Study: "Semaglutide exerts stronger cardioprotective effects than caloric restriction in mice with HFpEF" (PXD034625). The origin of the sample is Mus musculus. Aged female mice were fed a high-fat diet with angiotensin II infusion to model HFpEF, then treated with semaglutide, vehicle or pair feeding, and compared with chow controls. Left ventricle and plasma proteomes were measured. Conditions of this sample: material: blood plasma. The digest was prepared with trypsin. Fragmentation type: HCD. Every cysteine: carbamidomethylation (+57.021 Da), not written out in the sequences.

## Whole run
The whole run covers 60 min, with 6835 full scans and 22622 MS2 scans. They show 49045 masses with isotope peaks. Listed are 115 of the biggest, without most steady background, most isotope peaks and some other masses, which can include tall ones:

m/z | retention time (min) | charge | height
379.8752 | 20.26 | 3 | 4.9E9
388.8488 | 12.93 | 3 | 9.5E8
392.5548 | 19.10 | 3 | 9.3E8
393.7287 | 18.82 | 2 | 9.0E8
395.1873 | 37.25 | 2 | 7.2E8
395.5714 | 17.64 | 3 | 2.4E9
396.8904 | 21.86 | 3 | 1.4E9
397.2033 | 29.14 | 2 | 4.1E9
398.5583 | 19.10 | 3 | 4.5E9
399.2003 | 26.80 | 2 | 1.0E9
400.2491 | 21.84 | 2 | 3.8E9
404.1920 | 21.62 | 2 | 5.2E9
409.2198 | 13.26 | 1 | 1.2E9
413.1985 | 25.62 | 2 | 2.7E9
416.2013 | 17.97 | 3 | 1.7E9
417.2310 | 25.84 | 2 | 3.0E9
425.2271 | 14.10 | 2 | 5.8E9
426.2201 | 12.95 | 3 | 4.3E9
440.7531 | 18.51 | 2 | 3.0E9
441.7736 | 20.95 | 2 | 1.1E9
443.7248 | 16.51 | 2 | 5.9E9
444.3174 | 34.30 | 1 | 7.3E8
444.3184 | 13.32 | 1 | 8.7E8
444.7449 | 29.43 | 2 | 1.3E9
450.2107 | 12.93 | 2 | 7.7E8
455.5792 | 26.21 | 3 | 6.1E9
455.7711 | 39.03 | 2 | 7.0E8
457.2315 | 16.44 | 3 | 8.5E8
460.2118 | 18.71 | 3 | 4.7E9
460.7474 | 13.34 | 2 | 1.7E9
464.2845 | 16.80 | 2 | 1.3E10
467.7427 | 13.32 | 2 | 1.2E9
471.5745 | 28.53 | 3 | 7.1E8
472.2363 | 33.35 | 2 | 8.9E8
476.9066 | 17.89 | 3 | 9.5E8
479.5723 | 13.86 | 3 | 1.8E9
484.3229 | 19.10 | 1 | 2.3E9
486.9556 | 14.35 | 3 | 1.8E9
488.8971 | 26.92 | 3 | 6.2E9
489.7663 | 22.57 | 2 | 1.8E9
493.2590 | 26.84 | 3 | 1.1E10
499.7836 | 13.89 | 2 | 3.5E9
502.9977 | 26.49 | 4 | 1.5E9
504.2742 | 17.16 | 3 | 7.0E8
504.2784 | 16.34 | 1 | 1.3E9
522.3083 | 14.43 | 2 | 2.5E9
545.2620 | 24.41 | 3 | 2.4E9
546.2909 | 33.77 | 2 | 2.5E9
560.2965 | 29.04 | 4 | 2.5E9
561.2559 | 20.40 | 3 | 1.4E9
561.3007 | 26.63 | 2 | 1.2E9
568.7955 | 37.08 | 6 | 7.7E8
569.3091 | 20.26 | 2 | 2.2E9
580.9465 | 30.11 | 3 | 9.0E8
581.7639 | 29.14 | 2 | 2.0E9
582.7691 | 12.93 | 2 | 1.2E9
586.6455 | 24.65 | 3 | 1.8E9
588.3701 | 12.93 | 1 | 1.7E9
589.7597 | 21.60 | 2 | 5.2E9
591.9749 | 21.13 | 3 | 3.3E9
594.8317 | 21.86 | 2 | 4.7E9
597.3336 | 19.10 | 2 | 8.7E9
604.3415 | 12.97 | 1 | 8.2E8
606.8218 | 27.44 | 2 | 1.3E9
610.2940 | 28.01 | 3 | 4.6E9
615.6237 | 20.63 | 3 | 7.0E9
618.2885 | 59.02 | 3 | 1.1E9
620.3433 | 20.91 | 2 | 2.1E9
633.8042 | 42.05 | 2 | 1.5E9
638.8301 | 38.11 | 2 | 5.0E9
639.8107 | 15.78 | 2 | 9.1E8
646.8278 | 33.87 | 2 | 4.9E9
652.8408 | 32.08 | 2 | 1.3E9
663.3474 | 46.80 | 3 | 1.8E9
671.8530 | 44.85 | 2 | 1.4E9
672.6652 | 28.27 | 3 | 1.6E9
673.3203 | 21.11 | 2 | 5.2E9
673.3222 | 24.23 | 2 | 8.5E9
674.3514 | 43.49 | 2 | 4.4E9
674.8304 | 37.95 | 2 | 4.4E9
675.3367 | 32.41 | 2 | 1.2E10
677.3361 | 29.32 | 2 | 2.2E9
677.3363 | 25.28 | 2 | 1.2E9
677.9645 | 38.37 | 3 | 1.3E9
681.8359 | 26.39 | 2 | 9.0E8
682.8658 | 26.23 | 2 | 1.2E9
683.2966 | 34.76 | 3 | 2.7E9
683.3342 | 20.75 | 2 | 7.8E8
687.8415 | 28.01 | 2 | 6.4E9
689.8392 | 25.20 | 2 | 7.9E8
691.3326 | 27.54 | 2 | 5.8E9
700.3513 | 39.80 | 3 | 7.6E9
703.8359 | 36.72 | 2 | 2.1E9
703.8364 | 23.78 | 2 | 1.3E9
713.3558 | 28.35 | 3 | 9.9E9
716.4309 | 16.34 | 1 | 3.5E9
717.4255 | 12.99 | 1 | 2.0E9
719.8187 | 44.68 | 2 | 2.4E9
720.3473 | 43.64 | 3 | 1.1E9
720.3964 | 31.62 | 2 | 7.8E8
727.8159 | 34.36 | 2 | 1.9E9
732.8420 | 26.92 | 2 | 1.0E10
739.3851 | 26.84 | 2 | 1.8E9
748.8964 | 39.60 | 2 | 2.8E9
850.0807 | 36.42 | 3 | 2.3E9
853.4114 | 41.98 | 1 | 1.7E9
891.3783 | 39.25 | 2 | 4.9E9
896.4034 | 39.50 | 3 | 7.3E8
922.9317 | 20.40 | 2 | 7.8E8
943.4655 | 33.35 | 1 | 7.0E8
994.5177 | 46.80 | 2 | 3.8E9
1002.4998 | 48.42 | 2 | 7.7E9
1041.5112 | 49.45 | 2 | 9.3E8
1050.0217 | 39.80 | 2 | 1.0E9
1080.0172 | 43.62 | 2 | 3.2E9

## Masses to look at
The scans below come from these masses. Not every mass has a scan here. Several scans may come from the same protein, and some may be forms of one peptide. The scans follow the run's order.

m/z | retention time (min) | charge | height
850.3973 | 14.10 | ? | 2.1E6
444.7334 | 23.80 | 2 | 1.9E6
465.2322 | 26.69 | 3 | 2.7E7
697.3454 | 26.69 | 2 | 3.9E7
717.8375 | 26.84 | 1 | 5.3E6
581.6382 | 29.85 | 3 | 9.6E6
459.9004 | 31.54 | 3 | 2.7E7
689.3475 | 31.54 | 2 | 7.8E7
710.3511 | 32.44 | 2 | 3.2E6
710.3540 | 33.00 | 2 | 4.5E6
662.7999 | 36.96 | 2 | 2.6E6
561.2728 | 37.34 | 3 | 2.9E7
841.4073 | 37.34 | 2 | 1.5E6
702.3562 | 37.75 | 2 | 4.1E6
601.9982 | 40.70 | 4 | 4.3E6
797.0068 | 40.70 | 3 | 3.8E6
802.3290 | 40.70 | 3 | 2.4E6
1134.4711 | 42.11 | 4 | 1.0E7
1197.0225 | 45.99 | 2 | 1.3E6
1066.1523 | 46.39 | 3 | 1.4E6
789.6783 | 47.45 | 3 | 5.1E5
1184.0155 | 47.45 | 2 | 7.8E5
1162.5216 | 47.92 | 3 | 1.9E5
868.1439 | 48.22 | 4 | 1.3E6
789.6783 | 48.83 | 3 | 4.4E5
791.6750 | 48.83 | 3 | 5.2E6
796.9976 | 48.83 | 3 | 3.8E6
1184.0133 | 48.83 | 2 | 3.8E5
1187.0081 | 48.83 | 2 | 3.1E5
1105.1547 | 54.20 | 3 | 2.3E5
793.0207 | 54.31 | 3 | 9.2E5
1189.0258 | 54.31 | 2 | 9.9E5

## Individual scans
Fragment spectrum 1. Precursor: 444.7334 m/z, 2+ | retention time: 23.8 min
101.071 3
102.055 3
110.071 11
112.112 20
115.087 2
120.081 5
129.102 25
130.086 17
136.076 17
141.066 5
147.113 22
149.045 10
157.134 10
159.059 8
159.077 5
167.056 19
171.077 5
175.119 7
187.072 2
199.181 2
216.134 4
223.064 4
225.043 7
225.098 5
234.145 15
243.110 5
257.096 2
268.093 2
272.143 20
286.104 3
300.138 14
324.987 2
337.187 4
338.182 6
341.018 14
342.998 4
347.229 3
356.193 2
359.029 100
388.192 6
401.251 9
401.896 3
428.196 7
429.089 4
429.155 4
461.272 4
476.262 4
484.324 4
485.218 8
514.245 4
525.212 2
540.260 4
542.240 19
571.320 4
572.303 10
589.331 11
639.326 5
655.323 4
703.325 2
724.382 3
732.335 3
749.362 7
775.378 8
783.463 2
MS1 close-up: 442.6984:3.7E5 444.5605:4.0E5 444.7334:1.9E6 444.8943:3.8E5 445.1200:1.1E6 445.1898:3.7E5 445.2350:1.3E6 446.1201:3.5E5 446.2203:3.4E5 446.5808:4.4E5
Sequence: (+26)-ICQNLSK, 0.90
Source protein: Vitamin D-binding protein (Gc, P21614)
Fragment matches:
mz,ion
101.071,Q immonium
112.112,a1
129.102,y1-H2O
130.086,y1-NH3
147.113,y1
216.134,y2-H2O
234.145,y2
272.143,a2
300.138,b2
347.229,y3
356.193,QNL internal
428.196,b3
461.272,y4
514.245,a4
525.212,b4-NH3
542.240,b4
571.320,y5-H2O
572.303,y5-NH3
589.331,y5
655.323,b5
732.335,y6-NH3
749.362,y6

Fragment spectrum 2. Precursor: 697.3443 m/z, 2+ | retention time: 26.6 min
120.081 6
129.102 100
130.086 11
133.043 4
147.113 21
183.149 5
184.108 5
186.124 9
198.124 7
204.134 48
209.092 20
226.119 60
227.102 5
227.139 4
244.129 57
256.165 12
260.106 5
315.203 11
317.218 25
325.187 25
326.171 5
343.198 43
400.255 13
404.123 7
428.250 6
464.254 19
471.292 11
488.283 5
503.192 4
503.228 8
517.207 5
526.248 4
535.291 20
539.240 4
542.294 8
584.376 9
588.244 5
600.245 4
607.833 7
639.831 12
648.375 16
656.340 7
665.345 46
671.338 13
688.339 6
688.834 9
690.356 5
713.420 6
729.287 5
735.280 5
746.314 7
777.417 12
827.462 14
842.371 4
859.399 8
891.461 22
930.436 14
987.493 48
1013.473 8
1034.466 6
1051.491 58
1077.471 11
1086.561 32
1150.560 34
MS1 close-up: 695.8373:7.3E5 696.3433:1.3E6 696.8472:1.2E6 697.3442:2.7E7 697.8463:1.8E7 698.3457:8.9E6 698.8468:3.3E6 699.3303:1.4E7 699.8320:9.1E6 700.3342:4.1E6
Sequence: DKVCNELAM(ox)LGK, 0.99
Source protein: Vitamin D-binding protein (Gc, P21614)
Fragment matches:
mz,ion
129.102,y1-H2O
130.086,y1-NH3
133.043,C(cam) immonium
147.113,y1
186.124,y2-H2O
204.134,y2
226.119,b2-H2O
227.102,b2-NH3
244.129,b2
260.106,VC internal
315.203,a3
317.218,y3
325.187,b3-H2O
326.171,b3-NH3
343.198,b3
400.255,y4-CH4SO
404.123,CNE internal
464.254,y4
471.292,y5-CH4SO
503.192,VCNE internal
503.228,b4
517.207,CNEL internal
526.248,y9²⁺
535.291,y5
539.240,b9²⁺
584.376,y6-CH4SO
600.245,b5-NH3
607.833,y11-CH4SO²⁺
639.831,y11²⁺
648.375,y6
665.345,prec-CH4SO²⁺
688.339,prec-H2O²⁺
688.834,prec-NH3²⁺
713.420,y7-CH4SO
729.287,b6-NH3
746.314,b6
777.417,y7
827.462,y8-CH4SO
842.371,b7-NH3
859.399,b7
891.461,y8
930.436,b8
987.493,y9-CH4SO
1013.473,b9-CH4SO
1034.466,y9-NH3
1051.491,y9
1077.471,b9
1086.561,y10-CH4SO
1150.560,y10

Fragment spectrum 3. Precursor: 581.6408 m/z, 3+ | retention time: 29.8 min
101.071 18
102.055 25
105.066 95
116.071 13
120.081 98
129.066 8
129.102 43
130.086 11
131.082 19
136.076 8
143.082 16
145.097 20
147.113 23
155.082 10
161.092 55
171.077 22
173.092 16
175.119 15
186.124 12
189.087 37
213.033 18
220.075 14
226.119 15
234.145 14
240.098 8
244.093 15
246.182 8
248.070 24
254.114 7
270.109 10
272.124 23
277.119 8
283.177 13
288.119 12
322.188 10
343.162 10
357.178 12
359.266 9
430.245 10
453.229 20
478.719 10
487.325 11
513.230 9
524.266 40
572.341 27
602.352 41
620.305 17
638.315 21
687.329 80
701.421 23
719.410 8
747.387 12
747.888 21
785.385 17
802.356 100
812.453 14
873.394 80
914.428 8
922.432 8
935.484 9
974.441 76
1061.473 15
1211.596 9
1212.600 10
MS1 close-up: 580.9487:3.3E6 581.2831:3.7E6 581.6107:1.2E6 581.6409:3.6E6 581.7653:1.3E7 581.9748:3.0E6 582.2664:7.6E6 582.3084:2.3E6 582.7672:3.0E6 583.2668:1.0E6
Sequence: KFSSSTFEQVN(deam)QLVK, 0.90
Source protein: Vitamin D-binding protein (Gc, P21614)
Fragment matches:
mz,ion
101.071,Q immonium
102.055,E immonium
120.081,F immonium
129.102,y1-H2O
130.086,y1-NH3
147.113,y1
246.182,y2
343.162,QVN(deam) internal
357.178,EQV internal
359.266,y3
487.325,y4
513.230,b9-NH3²⁺
602.352,y5
620.305,b6-H2O
638.315,b6
701.421,y6
785.385,b7
812.453,y7-NH3
914.428,b8

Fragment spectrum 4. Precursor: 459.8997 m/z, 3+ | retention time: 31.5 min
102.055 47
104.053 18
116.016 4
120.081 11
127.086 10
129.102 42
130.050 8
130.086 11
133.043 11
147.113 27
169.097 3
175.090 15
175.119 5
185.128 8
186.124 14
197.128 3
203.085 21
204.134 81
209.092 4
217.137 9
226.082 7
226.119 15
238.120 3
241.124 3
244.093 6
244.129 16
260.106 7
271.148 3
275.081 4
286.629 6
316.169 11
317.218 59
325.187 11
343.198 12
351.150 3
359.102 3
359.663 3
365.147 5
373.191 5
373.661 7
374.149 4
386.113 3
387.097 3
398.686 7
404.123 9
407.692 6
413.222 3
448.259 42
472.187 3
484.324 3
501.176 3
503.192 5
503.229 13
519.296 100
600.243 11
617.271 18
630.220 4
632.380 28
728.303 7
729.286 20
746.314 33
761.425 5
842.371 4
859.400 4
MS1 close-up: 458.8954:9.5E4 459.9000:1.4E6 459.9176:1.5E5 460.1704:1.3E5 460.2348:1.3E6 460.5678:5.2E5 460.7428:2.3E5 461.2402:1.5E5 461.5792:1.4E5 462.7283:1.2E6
Relative to scan 2, this peptide measures about 16.00 Da lighter. Recurring here: scan 2's b2, b3, b4, b6, b7, y1, y2 and y3. Shifted by that mass: scan 2's y4 to 448.259, y5 to 519.296, y6 to 632.380, y7 to 761.425.
Sequence: DKVCNELAMLGK, 0.99
Source protein: Vitamin D-binding protein (Gc, P21614)
Fragment matches:
mz,ion
102.055,E immonium
104.053,M immonium
129.102,y1-H2O
130.086,y1-NH3
133.043,C(cam) immonium
147.113,y1
175.090,AM-CO internal
185.128,LA internal
186.124,y2-H2O
203.085,AM internal
204.134,y2
226.082,NE-H2O internal
226.119,b2-H2O
244.093,NE internal
244.129,b2
260.106,VC internal
275.081,CN internal
316.169,LAM internal
317.218,y3
325.187,b3-H2O
343.198,b3
365.147,b6-NH3²⁺
373.191,AMLG internal
373.661,b6²⁺
374.149,VCN internal
386.113,CNE-H2O internal
404.123,CNE internal
448.259,y4
503.192,VCNE internal
503.229,b4
519.296,y5
600.243,b5-NH3
617.271,b5
632.380,y6
728.303,b6-H2O
729.286,b6-NH3
746.314,b6
761.425,y7
842.371,b7-NH3
859.400,b7

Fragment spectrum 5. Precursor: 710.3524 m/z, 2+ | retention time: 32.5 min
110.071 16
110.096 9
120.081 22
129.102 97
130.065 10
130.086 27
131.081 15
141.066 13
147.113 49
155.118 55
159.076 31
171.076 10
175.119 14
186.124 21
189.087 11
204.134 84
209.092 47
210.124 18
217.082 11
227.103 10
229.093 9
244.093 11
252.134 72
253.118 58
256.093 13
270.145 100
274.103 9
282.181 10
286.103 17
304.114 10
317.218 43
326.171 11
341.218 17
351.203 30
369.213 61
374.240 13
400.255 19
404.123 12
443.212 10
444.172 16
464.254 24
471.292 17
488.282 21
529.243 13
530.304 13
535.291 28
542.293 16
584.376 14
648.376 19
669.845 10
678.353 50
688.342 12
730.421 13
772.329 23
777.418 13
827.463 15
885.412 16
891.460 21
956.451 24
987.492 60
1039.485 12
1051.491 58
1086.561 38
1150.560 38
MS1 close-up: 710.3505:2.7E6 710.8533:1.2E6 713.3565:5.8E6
Compared with scan 2, this peptide measures about 26.02 Da heavier. The peaks in common include that scan's y3, y4, y5, y6, y7, y8, y9 and y10. Moved by the same mass: scan 2's b2 to 270.145, b3 to 369.213, b4 to 529.243, b6 to 772.329, b7 to 885.412.
Sequence: (+26)-DKVCNELAM(ox)LGK, 0.90
Source protein: Vitamin D-binding protein (Gc, P21614)
Fragment matches:
mz,ion
129.102,y1-H2O
130.086,y1-NH3
147.113,y1
186.124,y2-H2O
204.134,y2
244.093,NE internal
252.134,b2-H2O
253.118,b2-NH3
270.145,b2
317.218,y3
341.218,a3
351.203,b3-H2O
369.213,b3
400.255,y4-CH4SO
404.123,CNE internal
443.212,b7²⁺
464.254,y4
471.292,y5-CH4SO
529.243,b4
535.291,y5
584.376,y6-CH4SO
648.376,y6
678.353,prec-CH4SO²⁺
772.329,b6
777.418,y7
827.463,y8-CH4SO
885.412,b7
891.460,y8
956.451,b8
987.492,y9-CH4SO
1039.485,b9-CH4SO
1051.491,y9
1086.561,y10-CH4SO
1150.560,y10

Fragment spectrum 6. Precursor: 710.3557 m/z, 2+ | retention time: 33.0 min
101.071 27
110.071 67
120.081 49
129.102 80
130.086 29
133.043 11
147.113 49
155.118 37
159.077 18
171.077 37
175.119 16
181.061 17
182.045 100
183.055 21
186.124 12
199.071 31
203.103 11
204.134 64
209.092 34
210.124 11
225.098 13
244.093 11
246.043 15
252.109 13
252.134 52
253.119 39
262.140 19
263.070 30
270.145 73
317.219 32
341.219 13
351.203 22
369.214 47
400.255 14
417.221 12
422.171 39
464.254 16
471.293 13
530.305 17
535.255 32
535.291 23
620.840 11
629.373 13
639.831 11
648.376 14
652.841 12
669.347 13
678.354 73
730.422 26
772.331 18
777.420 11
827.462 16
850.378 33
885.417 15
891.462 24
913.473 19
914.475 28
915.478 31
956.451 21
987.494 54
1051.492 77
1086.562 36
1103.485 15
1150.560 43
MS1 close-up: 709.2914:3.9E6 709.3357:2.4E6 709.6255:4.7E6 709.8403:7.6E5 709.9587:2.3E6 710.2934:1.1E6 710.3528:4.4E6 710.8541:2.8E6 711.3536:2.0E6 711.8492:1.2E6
The same precursor as scan 5. The peaks in common include that scan's y3, y4, y5, y6, y7, y8, y9 and y10.
Sequence: (+26)-DKVCNELAM(ox)LGK, 0.85
Source protein: Vitamin D-binding protein (Gc, P21614)
Fragment matches:
mz,ion
129.102,y1-H2O
130.086,y1-NH3
133.043,C(cam) immonium
147.113,y1
186.124,y2-H2O
204.134,y2
252.134,b2-H2O
253.119,b2-NH3
270.145,b2
317.219,y3
341.219,a3
351.203,b3-H2O
369.214,b3
400.255,y4-CH4SO
464.254,y4
471.293,y5-CH4SO
535.291,y5
639.831,y11²⁺
648.376,y6
678.354,prec-CH4SO²⁺
772.331,b6
777.420,y7
827.462,y8-CH4SO
885.417,b7
891.462,y8
956.451,b8
987.494,y9-CH4SO
1051.492,y9
1086.562,y10-CH4SO
1103.485,b9
1150.560,y10

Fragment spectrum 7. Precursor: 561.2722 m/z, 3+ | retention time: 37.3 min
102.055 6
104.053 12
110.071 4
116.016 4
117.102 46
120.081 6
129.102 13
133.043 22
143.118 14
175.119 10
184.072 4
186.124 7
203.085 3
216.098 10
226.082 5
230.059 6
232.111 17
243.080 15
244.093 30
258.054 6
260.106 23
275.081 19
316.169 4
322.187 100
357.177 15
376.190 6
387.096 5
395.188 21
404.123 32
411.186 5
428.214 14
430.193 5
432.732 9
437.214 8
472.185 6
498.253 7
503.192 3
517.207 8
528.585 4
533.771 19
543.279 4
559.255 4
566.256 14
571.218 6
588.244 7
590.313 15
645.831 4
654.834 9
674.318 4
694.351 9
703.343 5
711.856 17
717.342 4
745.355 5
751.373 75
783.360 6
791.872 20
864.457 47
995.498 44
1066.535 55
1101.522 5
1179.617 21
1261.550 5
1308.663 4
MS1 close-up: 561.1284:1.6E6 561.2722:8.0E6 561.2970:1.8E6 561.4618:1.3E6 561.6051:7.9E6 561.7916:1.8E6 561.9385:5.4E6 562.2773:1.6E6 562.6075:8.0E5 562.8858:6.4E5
Sequence: VCNELAMLGKEDFR, 0.99
Source protein: Vitamin D-binding protein (Gc, P21614)
Fragment matches:
mz,ion
102.055,E immonium
104.053,M immonium
120.081,F immonium
133.043,C(cam) immonium
175.119,y1
186.124,GK internal
203.085,AM internal
216.098,NE-CO internal
226.082,NE-H2O internal
232.111,a2
244.093,NE internal
260.106,b2
275.081,CN internal
316.169,LAM internal
322.187,y2
357.177,NEL internal
376.190,y6²⁺
404.123,CNE internal
428.214,NELA internal
430.193,GKED internal
432.732,y7²⁺
437.214,y3
498.253,y8²⁺
503.192,b4
517.207,CNEL internal
533.771,y9²⁺
566.256,y4
590.313,y10²⁺
645.831,y11-H2O²⁺
654.834,y11²⁺
694.351,y5
703.343,y12-NH3²⁺
711.856,y12²⁺
751.373,y6
783.360,y13-NH3²⁺
791.872,y13²⁺
864.457,y7
995.498,y8
1066.535,y9
1179.617,y10
1308.663,y11

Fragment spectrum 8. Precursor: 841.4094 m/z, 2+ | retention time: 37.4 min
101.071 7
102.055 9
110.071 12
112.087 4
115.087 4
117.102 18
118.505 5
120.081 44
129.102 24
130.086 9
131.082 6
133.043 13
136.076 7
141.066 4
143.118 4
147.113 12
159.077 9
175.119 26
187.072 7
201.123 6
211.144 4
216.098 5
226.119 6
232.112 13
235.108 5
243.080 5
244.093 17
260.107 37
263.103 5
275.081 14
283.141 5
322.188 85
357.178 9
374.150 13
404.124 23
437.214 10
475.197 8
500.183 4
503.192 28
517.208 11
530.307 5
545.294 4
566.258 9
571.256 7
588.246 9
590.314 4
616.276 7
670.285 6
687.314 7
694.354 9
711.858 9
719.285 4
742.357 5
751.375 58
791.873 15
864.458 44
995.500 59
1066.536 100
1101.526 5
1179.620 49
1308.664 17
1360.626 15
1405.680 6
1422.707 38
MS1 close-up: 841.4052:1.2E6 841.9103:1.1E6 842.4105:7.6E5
The same neutral mass as scan 7, at another charge and at about the same time. The peaks in common include scan 7's y7, y8, y9, y10, y10²⁺, y11, y12²⁺ and y13²⁺.
Sequence: VCNELAMLGKEDFR, 0.99
Source protein: Vitamin D-binding protein (Gc, P21614)
Fragment matches:
mz,ion
102.055,E immonium
112.087,R-NH3 immonium
120.081,F immonium
133.043,C(cam) immonium
175.119,y1
216.098,NE-CO internal
232.112,a2
235.108,DF-CO internal
244.093,NE internal
260.107,b2
263.103,DF internal
275.081,CN internal
322.188,y2
357.178,NEL internal
374.150,b3
404.124,CNE internal
437.214,y3
475.197,a4
503.192,b4
517.208,CNEL internal
566.258,y4
590.314,y10²⁺
616.276,b5
670.285,b6-NH3
687.314,b6
694.354,y5
711.858,y12²⁺
751.375,y6
791.873,y13²⁺
864.458,y7
995.500,y8
1066.536,y9
1179.620,y10
1308.664,y11
1360.626,b12
1405.680,y12-NH3
1422.707,y12

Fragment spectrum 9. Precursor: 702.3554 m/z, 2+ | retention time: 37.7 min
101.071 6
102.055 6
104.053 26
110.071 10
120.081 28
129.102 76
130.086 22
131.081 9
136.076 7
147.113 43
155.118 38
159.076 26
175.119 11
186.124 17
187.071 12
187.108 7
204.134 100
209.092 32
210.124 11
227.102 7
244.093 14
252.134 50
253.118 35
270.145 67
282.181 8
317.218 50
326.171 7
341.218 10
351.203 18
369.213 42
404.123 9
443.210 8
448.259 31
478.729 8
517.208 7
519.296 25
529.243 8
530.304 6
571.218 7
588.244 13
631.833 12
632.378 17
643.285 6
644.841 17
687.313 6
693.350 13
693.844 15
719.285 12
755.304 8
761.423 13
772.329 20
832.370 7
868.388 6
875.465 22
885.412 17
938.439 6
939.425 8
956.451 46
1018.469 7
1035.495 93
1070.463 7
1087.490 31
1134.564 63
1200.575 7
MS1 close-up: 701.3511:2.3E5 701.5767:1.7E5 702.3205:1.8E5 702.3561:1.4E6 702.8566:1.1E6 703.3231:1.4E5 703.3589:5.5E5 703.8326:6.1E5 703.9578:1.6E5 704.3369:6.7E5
Against scan 5, this peptide measures about 15.99 Da lighter. The peaks in common include that scan's b4, b6, b7, b7²⁺, b8, y1, y2 and y3. Shifted by that mass: scan 5's y4 to 448.259, y5 to 519.296, y6 to 632.378, y7 to 761.423, y8 to 875.465.
Sequence: (+26)-DKVCNELAMLGK, 0.85
Source protein: Vitamin D-binding protein (Gc, P21614)
Fragment matches:
mz,ion
102.055,E immonium
104.053,M immonium
129.102,y1-H2O
130.086,y1-NH3
147.113,y1
186.124,y2-H2O
187.108,y2-NH3
204.134,y2
244.093,NE internal
252.134,b2-H2O
253.118,b2-NH3
270.145,b2
317.218,y3
341.218,a3
351.203,b3-H2O
369.213,b3
404.123,CNE internal
443.210,b7²⁺
448.259,y4
478.729,b8²⁺
517.208,CNEL internal
519.296,y5
529.243,b4
631.833,y11²⁺
632.378,y6
643.285,b5
693.350,prec-H2O²⁺
693.844,prec-NH3²⁺
755.304,b6-NH3
761.423,y7
772.329,b6
868.388,b7-NH3
875.465,y8
885.412,b7
938.439,b8-H2O
939.425,b8-NH3
956.451,b8
1018.469,y9-NH3
1035.495,y9
1070.463,b9-NH3
1087.490,b9
1134.564,y10
1200.575,b10

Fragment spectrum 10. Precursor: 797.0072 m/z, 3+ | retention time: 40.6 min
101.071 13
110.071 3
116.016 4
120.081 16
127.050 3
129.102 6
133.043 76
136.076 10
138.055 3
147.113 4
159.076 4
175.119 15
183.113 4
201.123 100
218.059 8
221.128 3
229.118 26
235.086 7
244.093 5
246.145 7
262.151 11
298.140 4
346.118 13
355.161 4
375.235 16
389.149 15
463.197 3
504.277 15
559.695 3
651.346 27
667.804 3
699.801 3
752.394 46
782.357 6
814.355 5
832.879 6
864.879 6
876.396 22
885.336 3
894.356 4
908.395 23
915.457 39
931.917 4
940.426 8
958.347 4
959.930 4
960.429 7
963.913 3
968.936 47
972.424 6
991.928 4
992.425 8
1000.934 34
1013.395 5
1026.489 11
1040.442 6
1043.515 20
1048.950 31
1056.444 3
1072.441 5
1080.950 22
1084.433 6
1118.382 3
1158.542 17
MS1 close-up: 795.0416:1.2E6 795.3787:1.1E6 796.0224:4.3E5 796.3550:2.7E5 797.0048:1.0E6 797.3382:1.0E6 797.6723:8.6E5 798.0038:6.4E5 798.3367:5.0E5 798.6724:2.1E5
Sequence: no confident match

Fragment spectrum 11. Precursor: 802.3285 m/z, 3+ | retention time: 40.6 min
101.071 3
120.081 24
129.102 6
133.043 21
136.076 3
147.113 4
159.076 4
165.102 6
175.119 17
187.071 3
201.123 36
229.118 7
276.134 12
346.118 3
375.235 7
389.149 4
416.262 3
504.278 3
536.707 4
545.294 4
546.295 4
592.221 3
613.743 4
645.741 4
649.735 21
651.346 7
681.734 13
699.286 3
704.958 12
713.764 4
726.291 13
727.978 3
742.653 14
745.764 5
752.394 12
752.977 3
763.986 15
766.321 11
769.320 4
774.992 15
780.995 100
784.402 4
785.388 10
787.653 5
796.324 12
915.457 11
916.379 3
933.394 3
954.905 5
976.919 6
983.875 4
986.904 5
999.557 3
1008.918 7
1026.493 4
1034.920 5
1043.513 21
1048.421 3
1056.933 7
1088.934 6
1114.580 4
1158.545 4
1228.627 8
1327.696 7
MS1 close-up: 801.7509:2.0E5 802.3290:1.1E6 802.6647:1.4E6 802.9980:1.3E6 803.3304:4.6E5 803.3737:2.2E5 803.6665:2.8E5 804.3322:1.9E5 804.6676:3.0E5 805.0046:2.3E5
Sequence: DLCGQSTTQAM(ox)DQYTFELSR and a calcium ion in place of two protons (+37.947 Da), position not fixed by the fragments, 0.90
Source protein: Vitamin D-binding protein (Gc, P21614)
Fragment matches:
mz,ion
101.071,Q immonium
120.081,F immonium
133.043,C(cam) immonium
136.076,Y immonium
175.119,y1
201.123,a2
229.118,b2
346.118,CGQ internal
375.235,y3
389.149,b3
504.278,y4
651.346,y5
726.291,y18³⁺
752.394,y6
763.986,y19³⁺
780.995,prec-CH4SO³⁺
796.324,prec-H2O³⁺
915.457,y7
916.379,y15²⁺
976.919,y17-CH4SO²⁺
1008.918,y17²⁺
1026.493,y8-NH3
1043.513,y8
1056.933,y18-CH4SO²⁺
1088.934,y18²⁺

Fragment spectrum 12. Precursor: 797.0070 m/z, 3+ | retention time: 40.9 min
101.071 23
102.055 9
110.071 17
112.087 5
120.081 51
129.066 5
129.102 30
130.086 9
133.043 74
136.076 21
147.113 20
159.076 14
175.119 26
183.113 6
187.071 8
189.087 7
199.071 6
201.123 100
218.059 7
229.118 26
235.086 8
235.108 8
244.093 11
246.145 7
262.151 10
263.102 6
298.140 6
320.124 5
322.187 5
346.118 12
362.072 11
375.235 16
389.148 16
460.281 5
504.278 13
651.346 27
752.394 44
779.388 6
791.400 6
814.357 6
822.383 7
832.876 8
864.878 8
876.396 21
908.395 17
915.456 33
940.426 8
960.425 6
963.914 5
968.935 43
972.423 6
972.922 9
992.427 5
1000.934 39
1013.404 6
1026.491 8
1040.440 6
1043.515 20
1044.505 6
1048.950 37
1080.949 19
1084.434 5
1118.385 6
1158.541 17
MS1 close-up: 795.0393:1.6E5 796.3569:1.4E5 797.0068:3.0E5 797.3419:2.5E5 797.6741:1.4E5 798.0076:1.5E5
Sequence: unidentified

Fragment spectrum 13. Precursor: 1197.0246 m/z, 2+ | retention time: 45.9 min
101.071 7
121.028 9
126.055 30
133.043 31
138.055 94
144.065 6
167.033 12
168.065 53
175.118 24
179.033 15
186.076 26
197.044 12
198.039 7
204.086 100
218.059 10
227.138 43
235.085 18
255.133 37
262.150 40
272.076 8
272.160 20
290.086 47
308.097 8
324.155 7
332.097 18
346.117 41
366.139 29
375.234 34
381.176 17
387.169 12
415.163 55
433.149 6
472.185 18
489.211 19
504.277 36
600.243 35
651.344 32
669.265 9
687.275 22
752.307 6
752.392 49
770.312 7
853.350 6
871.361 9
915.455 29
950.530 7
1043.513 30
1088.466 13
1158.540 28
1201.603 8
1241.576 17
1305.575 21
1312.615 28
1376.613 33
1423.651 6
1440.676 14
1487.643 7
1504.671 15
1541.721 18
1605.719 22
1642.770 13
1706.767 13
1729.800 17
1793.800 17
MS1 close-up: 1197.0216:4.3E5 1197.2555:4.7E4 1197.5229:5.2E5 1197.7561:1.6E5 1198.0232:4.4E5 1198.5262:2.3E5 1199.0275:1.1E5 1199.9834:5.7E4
Compared with scan 11, this peptide measures about 11.93 Da lighter. The peaks in common include scan 11's y1, y3, y4, y5, y6, y7 and y8.
Sequence: (+26)-DLCGQSTTQAM(ox)DQYTFELSR, 0.90
Source protein: Vitamin D-binding protein (Gc, P21614)
Fragment matches:
mz,ion
101.071,Q immonium
133.043,C(cam) immonium
175.118,y1
218.059,CG internal
227.138,a2
255.133,b2
262.150,y2
346.117,CGQ internal
375.234,y3
387.169,a3
415.163,b3
433.149,CGQS internal
472.185,b4
504.277,y4
600.243,b5
651.344,y5
669.265,b6-H2O
687.275,b6
752.392,y6
770.312,b7-H2O
871.361,b8-H2O
915.455,y7
1043.513,y8
1088.466,b10
1158.540,y9
1241.576,y10-CH4SO
1305.575,y10
1312.615,y11-CH4SO
1376.613,y11
1440.676,y12-CH4SO
1487.643,y12-NH3
1504.671,y12
1541.721,y13-CH4SO
1605.719,y13
1642.770,y14-CH4SO
1706.767,y14
1729.800,y15-CH4SO
1793.800,y15

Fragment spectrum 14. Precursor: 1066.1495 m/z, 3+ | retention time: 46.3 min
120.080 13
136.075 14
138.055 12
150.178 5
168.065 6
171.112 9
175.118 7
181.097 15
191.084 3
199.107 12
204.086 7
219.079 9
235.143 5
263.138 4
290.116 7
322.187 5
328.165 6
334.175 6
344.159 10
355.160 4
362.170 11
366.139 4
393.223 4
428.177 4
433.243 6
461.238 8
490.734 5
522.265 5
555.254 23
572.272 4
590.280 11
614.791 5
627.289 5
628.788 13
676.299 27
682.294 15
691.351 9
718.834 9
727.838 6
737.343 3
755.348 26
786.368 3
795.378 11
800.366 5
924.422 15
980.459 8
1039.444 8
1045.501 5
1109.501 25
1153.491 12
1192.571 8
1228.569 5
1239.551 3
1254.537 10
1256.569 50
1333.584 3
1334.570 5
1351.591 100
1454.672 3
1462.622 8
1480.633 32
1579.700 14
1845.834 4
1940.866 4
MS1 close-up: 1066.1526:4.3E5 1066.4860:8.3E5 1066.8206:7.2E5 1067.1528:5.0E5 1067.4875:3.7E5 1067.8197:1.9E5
Sequence: M(ox)AALSHQPQEFPTYVEPTNDEICEAFR, 0.99
Source protein: Vitamin D-binding protein (Gc, P21614)
Fragment matches:
mz,ion
120.080,F immonium
136.075,Y immonium
171.112,PT-CO internal
175.118,y1
181.097,PT-H2O internal
191.084,a2
199.107,PT internal
219.079,b2
235.143,YV-CO internal
263.138,YV internal
290.116,b3
322.187,y2
344.159,PTY-H2O internal
355.160,PQE internal
362.170,PTY internal
393.223,y3
428.177,PTND internal
461.238,PTYV internal
490.734,b9²⁺
522.265,y4
555.254,b10²⁺
590.280,PTYVE internal
627.289,b6
628.788,b11²⁺
676.299,y11²⁺
682.294,y5
691.351,b7-CH4SO
718.834,b13-H2O²⁺
727.838,b13²⁺
737.343,b7-H2O
755.348,b7
795.378,y6
800.366,b14-H2O²⁺
924.422,y7
980.459,b9
1039.444,y8
1045.501,b10-CH4SO
1109.501,b10
1153.491,y9
1192.571,b11-CH4SO
1228.569,a11
1239.551,b11-NH3
1254.537,y10
1256.569,b11
1333.584,y11-H2O
1334.570,y11-NH3
1351.591,y11
1454.672,b13
1462.622,y12-H2O
1480.633,y12
1579.700,y13
1845.834,b16
1940.866,y16

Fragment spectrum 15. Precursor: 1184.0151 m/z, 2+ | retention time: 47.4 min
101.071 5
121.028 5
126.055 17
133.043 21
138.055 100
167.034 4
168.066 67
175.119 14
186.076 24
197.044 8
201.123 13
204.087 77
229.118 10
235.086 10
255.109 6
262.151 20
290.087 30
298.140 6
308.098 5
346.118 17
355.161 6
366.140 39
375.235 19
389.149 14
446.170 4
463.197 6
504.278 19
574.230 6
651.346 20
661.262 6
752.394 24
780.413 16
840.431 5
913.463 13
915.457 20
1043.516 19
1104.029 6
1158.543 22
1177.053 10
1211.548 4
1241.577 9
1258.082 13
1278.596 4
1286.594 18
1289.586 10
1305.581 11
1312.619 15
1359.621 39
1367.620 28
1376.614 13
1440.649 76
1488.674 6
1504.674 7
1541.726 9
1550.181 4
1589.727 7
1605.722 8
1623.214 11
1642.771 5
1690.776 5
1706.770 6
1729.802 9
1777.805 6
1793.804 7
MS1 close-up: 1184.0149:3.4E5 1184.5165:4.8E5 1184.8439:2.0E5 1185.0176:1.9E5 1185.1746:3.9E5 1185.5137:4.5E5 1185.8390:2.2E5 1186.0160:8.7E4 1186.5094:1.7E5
Relative to scan 13, this peptide measures about 26.02 Da lighter. The peaks in common include scan 13's y8, y9, y10, y11, y12, y13, y14 and y15. Shifted by that mass: that scan's b2 to 229.118, b3 to 389.149, b4 to 446.170, b5 to 574.230, b6 to 661.262.
Sequence: DLCGQSTTQAM(ox)DQYTFELSR, 0.99
Source protein: Vitamin D-binding protein (Gc, P21614)
Fragment matches:
mz,ion
101.071,Q immonium
133.043,C(cam) immonium
175.119,y1
201.123,a2
229.118,b2
262.151,y2
346.118,CGQ internal
375.235,y3
389.149,b3
446.170,b4
504.278,y4
574.230,b5
651.346,y5
661.262,b6
752.394,y6
915.457,y7
1043.516,y8
1158.543,y9
1241.577,y10-CH4SO
1305.581,y10
1312.619,y11-CH4SO
1376.614,y11
1504.674,y12
1541.726,y13-CH4SO
1605.722,y13
1642.771,y14-CH4SO
1706.770,y14
1729.802,y15-CH4SO
1793.804,y15

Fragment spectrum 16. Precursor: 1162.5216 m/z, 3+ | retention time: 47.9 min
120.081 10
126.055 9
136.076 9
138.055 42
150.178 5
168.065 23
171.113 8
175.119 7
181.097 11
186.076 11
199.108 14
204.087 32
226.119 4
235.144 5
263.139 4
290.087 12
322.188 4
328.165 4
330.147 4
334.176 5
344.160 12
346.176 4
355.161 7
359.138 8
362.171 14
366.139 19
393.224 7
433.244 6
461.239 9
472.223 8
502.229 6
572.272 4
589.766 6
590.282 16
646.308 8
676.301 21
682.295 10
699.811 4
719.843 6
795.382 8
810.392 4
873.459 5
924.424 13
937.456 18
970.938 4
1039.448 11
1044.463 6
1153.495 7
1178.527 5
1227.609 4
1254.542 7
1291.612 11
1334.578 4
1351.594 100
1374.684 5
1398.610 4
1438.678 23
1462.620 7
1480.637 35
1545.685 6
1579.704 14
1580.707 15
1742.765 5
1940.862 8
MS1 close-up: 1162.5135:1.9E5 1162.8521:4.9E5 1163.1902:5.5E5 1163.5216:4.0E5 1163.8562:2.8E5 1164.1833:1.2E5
Relative to scan 14, this peptide measures about 289.12 Da heavier. Shared peaks include that scan's y8, y9, y10, y11, y11²⁺, y12, y13 and y16. Moved by the same mass, divided by the ion's charge: that scan's b7 to 1044.463 (b9 here), b10 to 1398.610 (b12 here), b10²⁺ to 699.811 (b12²⁺ here), b11 to 1545.685 (b13 here).
Sequence: LCM(ox)AALSH(ox)QPQEFPTYVEPTNDEICEAFR, 0.60; LCM(ox)AALSHQP(ox)QEFPTYVEPTNDEICEAFR, 0.05
Source protein: Vitamin D-binding protein (Gc, P21614), if the peptide is right
Fragment matches (best match):
mz,ion
120.081,F immonium
136.076,Y immonium
171.113,PT-CO internal
175.119,y1
181.097,PT-H2O internal
199.108,PT internal
226.119,QP internal
235.144,YV-CO internal
263.139,YV internal
322.188,y2
328.165,FPT-H2O internal
344.160,PTY-H2O internal
346.176,FPT internal
355.161,PQE internal
362.171,PTY internal
393.224,y3
461.239,PTYV internal
502.229,PQEF internal
590.282,PTYVE internal
676.301,y11²⁺
682.295,y5
699.811,b12²⁺
795.382,y6
924.424,y7
970.938,y16²⁺
1039.448,y8
1044.463,b9
1153.495,y9
1254.542,y10
1334.578,y11-NH3
1351.594,y11
1398.610,b12
1462.620,y12-H2O
1480.637,y12
1545.685,b13
1579.704,y13
1580.707,y13 iso1
1742.765,y14
1940.862,y16

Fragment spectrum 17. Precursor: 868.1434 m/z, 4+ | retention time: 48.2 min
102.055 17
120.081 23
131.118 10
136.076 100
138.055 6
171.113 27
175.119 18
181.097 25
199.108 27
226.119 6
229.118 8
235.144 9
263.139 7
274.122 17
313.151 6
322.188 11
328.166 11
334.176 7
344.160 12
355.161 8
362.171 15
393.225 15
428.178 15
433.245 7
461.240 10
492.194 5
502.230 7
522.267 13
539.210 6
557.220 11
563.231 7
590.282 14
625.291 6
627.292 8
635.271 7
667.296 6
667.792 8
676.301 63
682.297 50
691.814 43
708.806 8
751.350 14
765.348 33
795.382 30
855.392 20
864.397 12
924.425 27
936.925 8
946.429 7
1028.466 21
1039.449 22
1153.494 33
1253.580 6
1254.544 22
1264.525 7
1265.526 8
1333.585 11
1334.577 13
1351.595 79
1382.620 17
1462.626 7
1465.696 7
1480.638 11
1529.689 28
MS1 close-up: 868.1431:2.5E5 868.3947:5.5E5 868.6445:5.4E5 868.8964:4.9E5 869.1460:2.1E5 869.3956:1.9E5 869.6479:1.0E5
Compared with scan 14, the neutral mass is about 273.12 Da heavier. The peaks in common include scan 14's y6, y7, y8, y9, y10, y11, y11²⁺ and y12. Shifted by that mass, divided by the ion's charge: that scan's b2 to 492.194 (b4 here), b3 to 563.231 (b5 here), b7 to 1028.466 (b9 here), b9 to 1253.580 (b11 here), b9²⁺ to 627.292 (b11²⁺ here).
Sequence: LCM(ox)AALSHQPQEFPTYVEPTNDEICEAFR, 0.99
Source protein: Vitamin D-binding protein (Gc, P21614)
Fragment matches:
mz,ion
102.055,E immonium
120.081,F immonium
136.076,Y immonium
171.113,PT-CO internal
175.119,y1
181.097,PT-H2O internal
199.108,PT internal
226.119,QP internal
229.118,VE internal
235.144,YV-CO internal
263.139,YV internal
274.122,b2
313.151,PTN internal
322.188,y2
344.160,PTY-H2O internal
355.161,PQE internal
362.171,PTY internal
393.225,y3
428.178,PTND internal
461.240,PTYV internal
492.194,b4
502.230,PQEF internal
522.267,y4
557.220,PTNDE internal
563.231,b5
590.282,PTYVE internal
627.292,b11²⁺
667.296,y11-H2O²⁺
667.792,y11-NH3²⁺
676.301,y11²⁺
682.297,y5
691.814,b12²⁺
765.348,b13²⁺
795.382,y6
855.392,b15-H2O²⁺
864.397,b15²⁺
924.425,y7
936.925,b16-H2O²⁺
1028.466,b9
1039.449,y8
1153.494,y9
1253.580,b11
1254.544,y10
1333.585,y11-H2O
1334.577,y11-NH3
1351.595,y11
1382.620,b12
1462.626,y12-H2O
1465.696,b13-CH4SO
1480.638,y12
1529.689,b13

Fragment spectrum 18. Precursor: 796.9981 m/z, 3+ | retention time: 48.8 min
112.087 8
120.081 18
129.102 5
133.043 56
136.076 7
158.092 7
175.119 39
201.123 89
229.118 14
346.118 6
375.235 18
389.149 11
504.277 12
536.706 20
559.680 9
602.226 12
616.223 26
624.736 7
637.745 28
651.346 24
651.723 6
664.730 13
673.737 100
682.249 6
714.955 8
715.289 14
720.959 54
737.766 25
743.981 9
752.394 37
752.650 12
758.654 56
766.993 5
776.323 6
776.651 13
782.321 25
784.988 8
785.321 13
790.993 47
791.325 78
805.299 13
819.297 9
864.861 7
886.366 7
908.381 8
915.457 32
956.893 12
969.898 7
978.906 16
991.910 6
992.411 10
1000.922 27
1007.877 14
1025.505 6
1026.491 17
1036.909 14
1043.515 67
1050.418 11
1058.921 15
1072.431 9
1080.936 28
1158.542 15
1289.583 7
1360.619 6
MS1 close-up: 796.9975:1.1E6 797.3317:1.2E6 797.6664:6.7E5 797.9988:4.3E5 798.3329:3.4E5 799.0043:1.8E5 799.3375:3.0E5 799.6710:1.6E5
Sequence: unassigned

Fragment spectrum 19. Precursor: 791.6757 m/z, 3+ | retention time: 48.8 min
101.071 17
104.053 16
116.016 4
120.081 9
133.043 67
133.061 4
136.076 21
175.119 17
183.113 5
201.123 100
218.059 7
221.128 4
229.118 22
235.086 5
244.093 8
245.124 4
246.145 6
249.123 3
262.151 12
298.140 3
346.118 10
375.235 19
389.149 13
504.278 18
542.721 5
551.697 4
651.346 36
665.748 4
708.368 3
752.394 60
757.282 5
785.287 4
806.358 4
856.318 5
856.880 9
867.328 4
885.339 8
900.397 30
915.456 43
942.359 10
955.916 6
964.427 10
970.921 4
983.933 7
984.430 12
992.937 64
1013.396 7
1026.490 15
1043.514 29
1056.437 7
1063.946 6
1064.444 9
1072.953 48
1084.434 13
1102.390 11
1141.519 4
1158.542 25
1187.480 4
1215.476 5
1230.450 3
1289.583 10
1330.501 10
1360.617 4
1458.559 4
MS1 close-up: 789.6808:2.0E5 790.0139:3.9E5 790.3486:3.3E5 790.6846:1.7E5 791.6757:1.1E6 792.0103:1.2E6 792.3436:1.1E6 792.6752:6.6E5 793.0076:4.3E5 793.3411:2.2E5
Sequence: no confident match

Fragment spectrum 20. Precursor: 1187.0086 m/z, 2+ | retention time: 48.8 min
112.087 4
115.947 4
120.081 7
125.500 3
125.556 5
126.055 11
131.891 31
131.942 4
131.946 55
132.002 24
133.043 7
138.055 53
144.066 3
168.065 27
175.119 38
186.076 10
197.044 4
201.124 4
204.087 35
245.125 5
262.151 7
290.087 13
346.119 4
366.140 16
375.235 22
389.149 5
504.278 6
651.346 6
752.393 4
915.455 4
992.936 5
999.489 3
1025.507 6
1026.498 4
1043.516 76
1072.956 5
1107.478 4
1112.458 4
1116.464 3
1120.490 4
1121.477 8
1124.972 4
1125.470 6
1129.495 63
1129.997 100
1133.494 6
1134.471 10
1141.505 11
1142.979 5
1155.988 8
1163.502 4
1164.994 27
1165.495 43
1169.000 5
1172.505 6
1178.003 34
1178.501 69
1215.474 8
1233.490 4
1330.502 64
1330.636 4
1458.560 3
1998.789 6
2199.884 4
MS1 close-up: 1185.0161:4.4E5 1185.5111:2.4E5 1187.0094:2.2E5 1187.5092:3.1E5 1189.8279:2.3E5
Sequence: not identified

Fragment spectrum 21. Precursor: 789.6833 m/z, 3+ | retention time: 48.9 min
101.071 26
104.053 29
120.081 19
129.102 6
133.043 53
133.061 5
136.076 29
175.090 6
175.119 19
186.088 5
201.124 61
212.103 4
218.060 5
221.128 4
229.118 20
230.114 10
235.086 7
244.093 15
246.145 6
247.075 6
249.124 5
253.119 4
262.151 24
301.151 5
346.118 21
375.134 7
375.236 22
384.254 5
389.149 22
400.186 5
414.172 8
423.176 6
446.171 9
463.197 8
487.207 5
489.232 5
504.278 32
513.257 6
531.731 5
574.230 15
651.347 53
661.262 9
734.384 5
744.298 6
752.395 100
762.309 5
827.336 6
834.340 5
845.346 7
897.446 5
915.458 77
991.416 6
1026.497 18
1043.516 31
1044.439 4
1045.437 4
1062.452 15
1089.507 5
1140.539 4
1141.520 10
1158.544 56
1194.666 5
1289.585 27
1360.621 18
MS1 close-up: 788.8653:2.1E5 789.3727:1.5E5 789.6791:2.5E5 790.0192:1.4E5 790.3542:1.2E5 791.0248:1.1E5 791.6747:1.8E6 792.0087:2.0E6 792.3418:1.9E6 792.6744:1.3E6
The same neutral mass as scan 15, at another charge. Shared peaks include scan 15's y2, y3, y4, y5, y6, y7, y8 and y9.
Sequence: DLCGQSTTQAM(ox)DQYTFELSR, 0.90
Source protein: Vitamin D-binding protein (Gc, P21614)
Fragment matches:
mz,ion
101.071,Q immonium
104.053,M immonium
120.081,F immonium
133.043,C(cam) immonium
136.076,Y immonium
175.119,y1
186.088,GQ internal
201.124,a2
212.103,TQ-H2O internal
218.060,CG internal
221.128,TF-CO internal
229.118,b2
230.114,TQ internal
244.093,DQ internal
249.124,TF internal
262.151,y2
301.151,TQA internal
346.118,CGQ internal
375.236,y3
389.149,b3
446.171,b4
504.278,y4
513.257,y8-H2O²⁺
574.230,b5
651.347,y5
661.262,b6
734.384,y6-H2O
744.298,b7-H2O
752.395,y6
762.309,b7
845.346,b8-H2O
897.446,y7-H2O
915.458,y7
991.416,b9
1026.497,y8-NH3
1043.516,y8
1044.439,b10-H2O
1045.437,b10-H2O iso1
1062.452,b10
1140.539,y9-H2O
1141.520,y9-NH3
1158.544,y9

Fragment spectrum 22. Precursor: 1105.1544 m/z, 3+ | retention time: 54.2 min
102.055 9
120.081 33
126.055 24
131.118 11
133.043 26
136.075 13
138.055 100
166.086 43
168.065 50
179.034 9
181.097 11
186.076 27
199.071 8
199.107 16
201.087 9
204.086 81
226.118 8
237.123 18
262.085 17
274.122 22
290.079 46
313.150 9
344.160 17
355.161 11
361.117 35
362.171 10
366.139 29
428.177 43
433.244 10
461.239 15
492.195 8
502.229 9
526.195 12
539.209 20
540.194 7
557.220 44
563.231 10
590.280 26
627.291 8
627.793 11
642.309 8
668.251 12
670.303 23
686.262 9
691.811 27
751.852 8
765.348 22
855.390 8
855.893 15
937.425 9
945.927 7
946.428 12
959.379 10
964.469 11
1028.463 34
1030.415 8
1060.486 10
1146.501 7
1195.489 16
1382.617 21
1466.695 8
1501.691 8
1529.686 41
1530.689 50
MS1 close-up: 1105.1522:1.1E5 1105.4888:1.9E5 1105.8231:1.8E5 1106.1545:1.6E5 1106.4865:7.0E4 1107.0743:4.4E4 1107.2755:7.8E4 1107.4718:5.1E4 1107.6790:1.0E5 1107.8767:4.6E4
Relative to scan 17, this peptide measures about 156.10 Da lighter. The peaks in common include scan 17's b4, b5, b9, b11²⁺, b12, b12²⁺, b13 and b13²⁺. Shifted by that mass: that scan's y2 to 166.086 (y1 here), y3 to 237.123 (y2 here), y5 to 526.195 (y4 here), y11 to 1195.489 (y10 here).
Sequence: LCM(ox)AALSHQPQEFPTYVEPTNDEICEAF, 0.90
Source protein: Vitamin D-binding protein (Gc, P21614)
Fragment matches:
mz,ion
102.055,E immonium
120.081,F immonium
133.043,C(cam) immonium
136.075,Y immonium
166.086,y1
237.123,y2
274.122,b2
313.150,PTN internal
344.160,PTY-H2O internal
355.161,PQE internal
361.117,CEA internal
362.171,PTY internal
428.177,PTND internal
461.239,PTYV internal
492.195,b4
502.229,PQEF internal
526.195,y4
557.220,PTNDE internal
563.231,b5
590.280,PTYVE internal
627.291,b11²⁺
627.793,b11²⁺ iso1
670.303,PTNDEI internal
691.811,b12²⁺
765.348,b13²⁺
855.390,b15-H2O²⁺
855.893,b15-H2O²⁺ iso1
945.927,b16²⁺
946.428,b16²⁺ iso1
964.469,b9-CH4SO
1028.463,b9
1195.489,y10
1382.617,b12
1501.691,a13
1529.686,b13
1530.689,b13 iso1

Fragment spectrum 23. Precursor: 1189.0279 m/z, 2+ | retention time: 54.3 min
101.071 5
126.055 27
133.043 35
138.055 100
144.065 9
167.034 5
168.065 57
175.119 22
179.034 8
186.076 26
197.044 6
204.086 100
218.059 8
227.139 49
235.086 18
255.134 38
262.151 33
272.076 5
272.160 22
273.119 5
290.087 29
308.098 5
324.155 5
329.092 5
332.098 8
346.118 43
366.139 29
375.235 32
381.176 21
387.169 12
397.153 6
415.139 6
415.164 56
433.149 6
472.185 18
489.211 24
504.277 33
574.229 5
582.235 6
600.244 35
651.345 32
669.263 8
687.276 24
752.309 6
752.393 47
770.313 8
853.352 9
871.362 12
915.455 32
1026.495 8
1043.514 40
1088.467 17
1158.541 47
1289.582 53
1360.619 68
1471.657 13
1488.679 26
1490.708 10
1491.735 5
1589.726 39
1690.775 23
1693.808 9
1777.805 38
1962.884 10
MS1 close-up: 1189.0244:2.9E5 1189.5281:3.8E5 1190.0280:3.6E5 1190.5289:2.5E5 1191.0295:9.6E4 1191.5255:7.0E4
Against scan 13, this peptide measures about 15.99 Da lighter. Shared peaks include that scan's y2, y3, y4, y5, y6, y7, y8 and y9. Moved by the same mass: scan 13's y10 to 1289.582, y11 to 1360.619, y12 to 1488.679, y13 to 1589.726, y14 to 1690.775.
Sequence: (+26)-DLCGQSTTQAMDQYTFELSR, 0.85
Source protein: Vitamin D-binding protein (Gc, P21614)
Fragment matches:
mz,ion
101.071,Q immonium
133.043,C(cam) immonium
175.119,y1
218.059,CG internal
227.139,a2
255.134,b2
262.151,y2
273.119,GQS internal
346.118,CGQ internal
375.235,y3
387.169,a3
397.153,b3-H2O
415.164,b3
433.149,CGQS internal
472.185,b4
504.277,y4
582.235,b5-H2O
600.244,b5
651.345,y5
669.263,b6-H2O
687.276,b6
752.393,y6
770.313,b7-H2O
871.362,b8-H2O
915.455,y7
1026.495,y8-NH3
1043.514,y8
1088.467,b10
1158.541,y9
1289.582,y10
1360.619,y11
1471.657,y12-NH3
1488.679,y12
1589.726,y13
1690.775,y14
1777.805,y15
1962.884,y17

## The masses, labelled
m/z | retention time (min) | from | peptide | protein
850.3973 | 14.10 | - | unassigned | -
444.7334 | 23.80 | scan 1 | (+26)-ICQNLSK | Gc
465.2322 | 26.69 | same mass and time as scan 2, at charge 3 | DKVCNELAM(ox)LGK | Gc
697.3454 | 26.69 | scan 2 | DKVCNELAM(ox)LGK | Gc
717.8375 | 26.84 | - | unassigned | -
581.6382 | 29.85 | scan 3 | KFSSSTFEQVN(deam)QLVK | Gc
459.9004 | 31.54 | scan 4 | DKVCNELAMLGK | Gc
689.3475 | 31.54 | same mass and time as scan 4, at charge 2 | DKVCNELAMLGK | Gc
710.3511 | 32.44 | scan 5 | (+26)-DKVCNELAM(ox)LGK | Gc
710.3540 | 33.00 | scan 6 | (+26)-DKVCNELAM(ox)LGK | Gc
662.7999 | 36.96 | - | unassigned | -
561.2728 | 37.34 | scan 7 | VCNELAMLGKEDFR | Gc
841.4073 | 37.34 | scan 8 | VCNELAMLGKEDFR | Gc
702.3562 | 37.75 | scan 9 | (+26)-DKVCNELAMLGK | Gc
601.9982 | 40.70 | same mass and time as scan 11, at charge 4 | DLCGQSTTQAM(ox)DQYTFELSR, carrying a calcium ion in place of two protons (+37.947 Da) at an undetermined site | Gc
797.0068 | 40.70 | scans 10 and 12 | unassigned | -
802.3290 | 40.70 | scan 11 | DLCGQSTTQAM(ox)DQYTFELSR plus a calcium ion in place of two protons (+37.947 Da), site not determined | Gc
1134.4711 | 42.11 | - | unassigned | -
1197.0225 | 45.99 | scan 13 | (+26)-DLCGQSTTQAM(ox)DQYTFELSR | Gc
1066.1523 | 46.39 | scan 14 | M(ox)AALSHQPQEFPTYVEPTNDEICEAFR | Gc
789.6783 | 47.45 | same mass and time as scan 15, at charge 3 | DLCGQSTTQAM(ox)DQYTFELSR | Gc
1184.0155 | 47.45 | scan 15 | DLCGQSTTQAM(ox)DQYTFELSR | Gc
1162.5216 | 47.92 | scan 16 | LCM(ox)AALSH(ox)QPQEFPTYVEPTNDEICEAFR (uncertain) | Gc, if the peptide is right
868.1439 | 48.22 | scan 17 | LCM(ox)AALSHQPQEFPTYVEPTNDEICEAFR | Gc
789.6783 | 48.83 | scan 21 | DLCGQSTTQAM(ox)DQYTFELSR | Gc
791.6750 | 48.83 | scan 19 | unassigned | -
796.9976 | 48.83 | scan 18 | unassigned | -
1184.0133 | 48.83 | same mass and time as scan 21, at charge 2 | DLCGQSTTQAM(ox)DQYTFELSR | Gc
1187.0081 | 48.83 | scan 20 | unassigned | -
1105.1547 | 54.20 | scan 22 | LCM(ox)AALSHQPQEFPTYVEPTNDEICEAF | Gc
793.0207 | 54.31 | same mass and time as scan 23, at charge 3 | (+26)-DLCGQSTTQAMDQYTFELSR | Gc
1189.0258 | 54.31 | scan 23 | (+26)-DLCGQSTTQAMDQYTFELSR | Gc

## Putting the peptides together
- Scans 1, 2, 3, 4, 5, 6, 7, 8, 9, 11, 13, 14, 15, 17, 21, 22 and 23: 8 peptides of Vitamin D-binding protein (Gc, P21614). These scans cover residues 26-41, 51-65, 121-149, 285-291 and 333-352 of its 476 residues. Scan 16 may belong here too.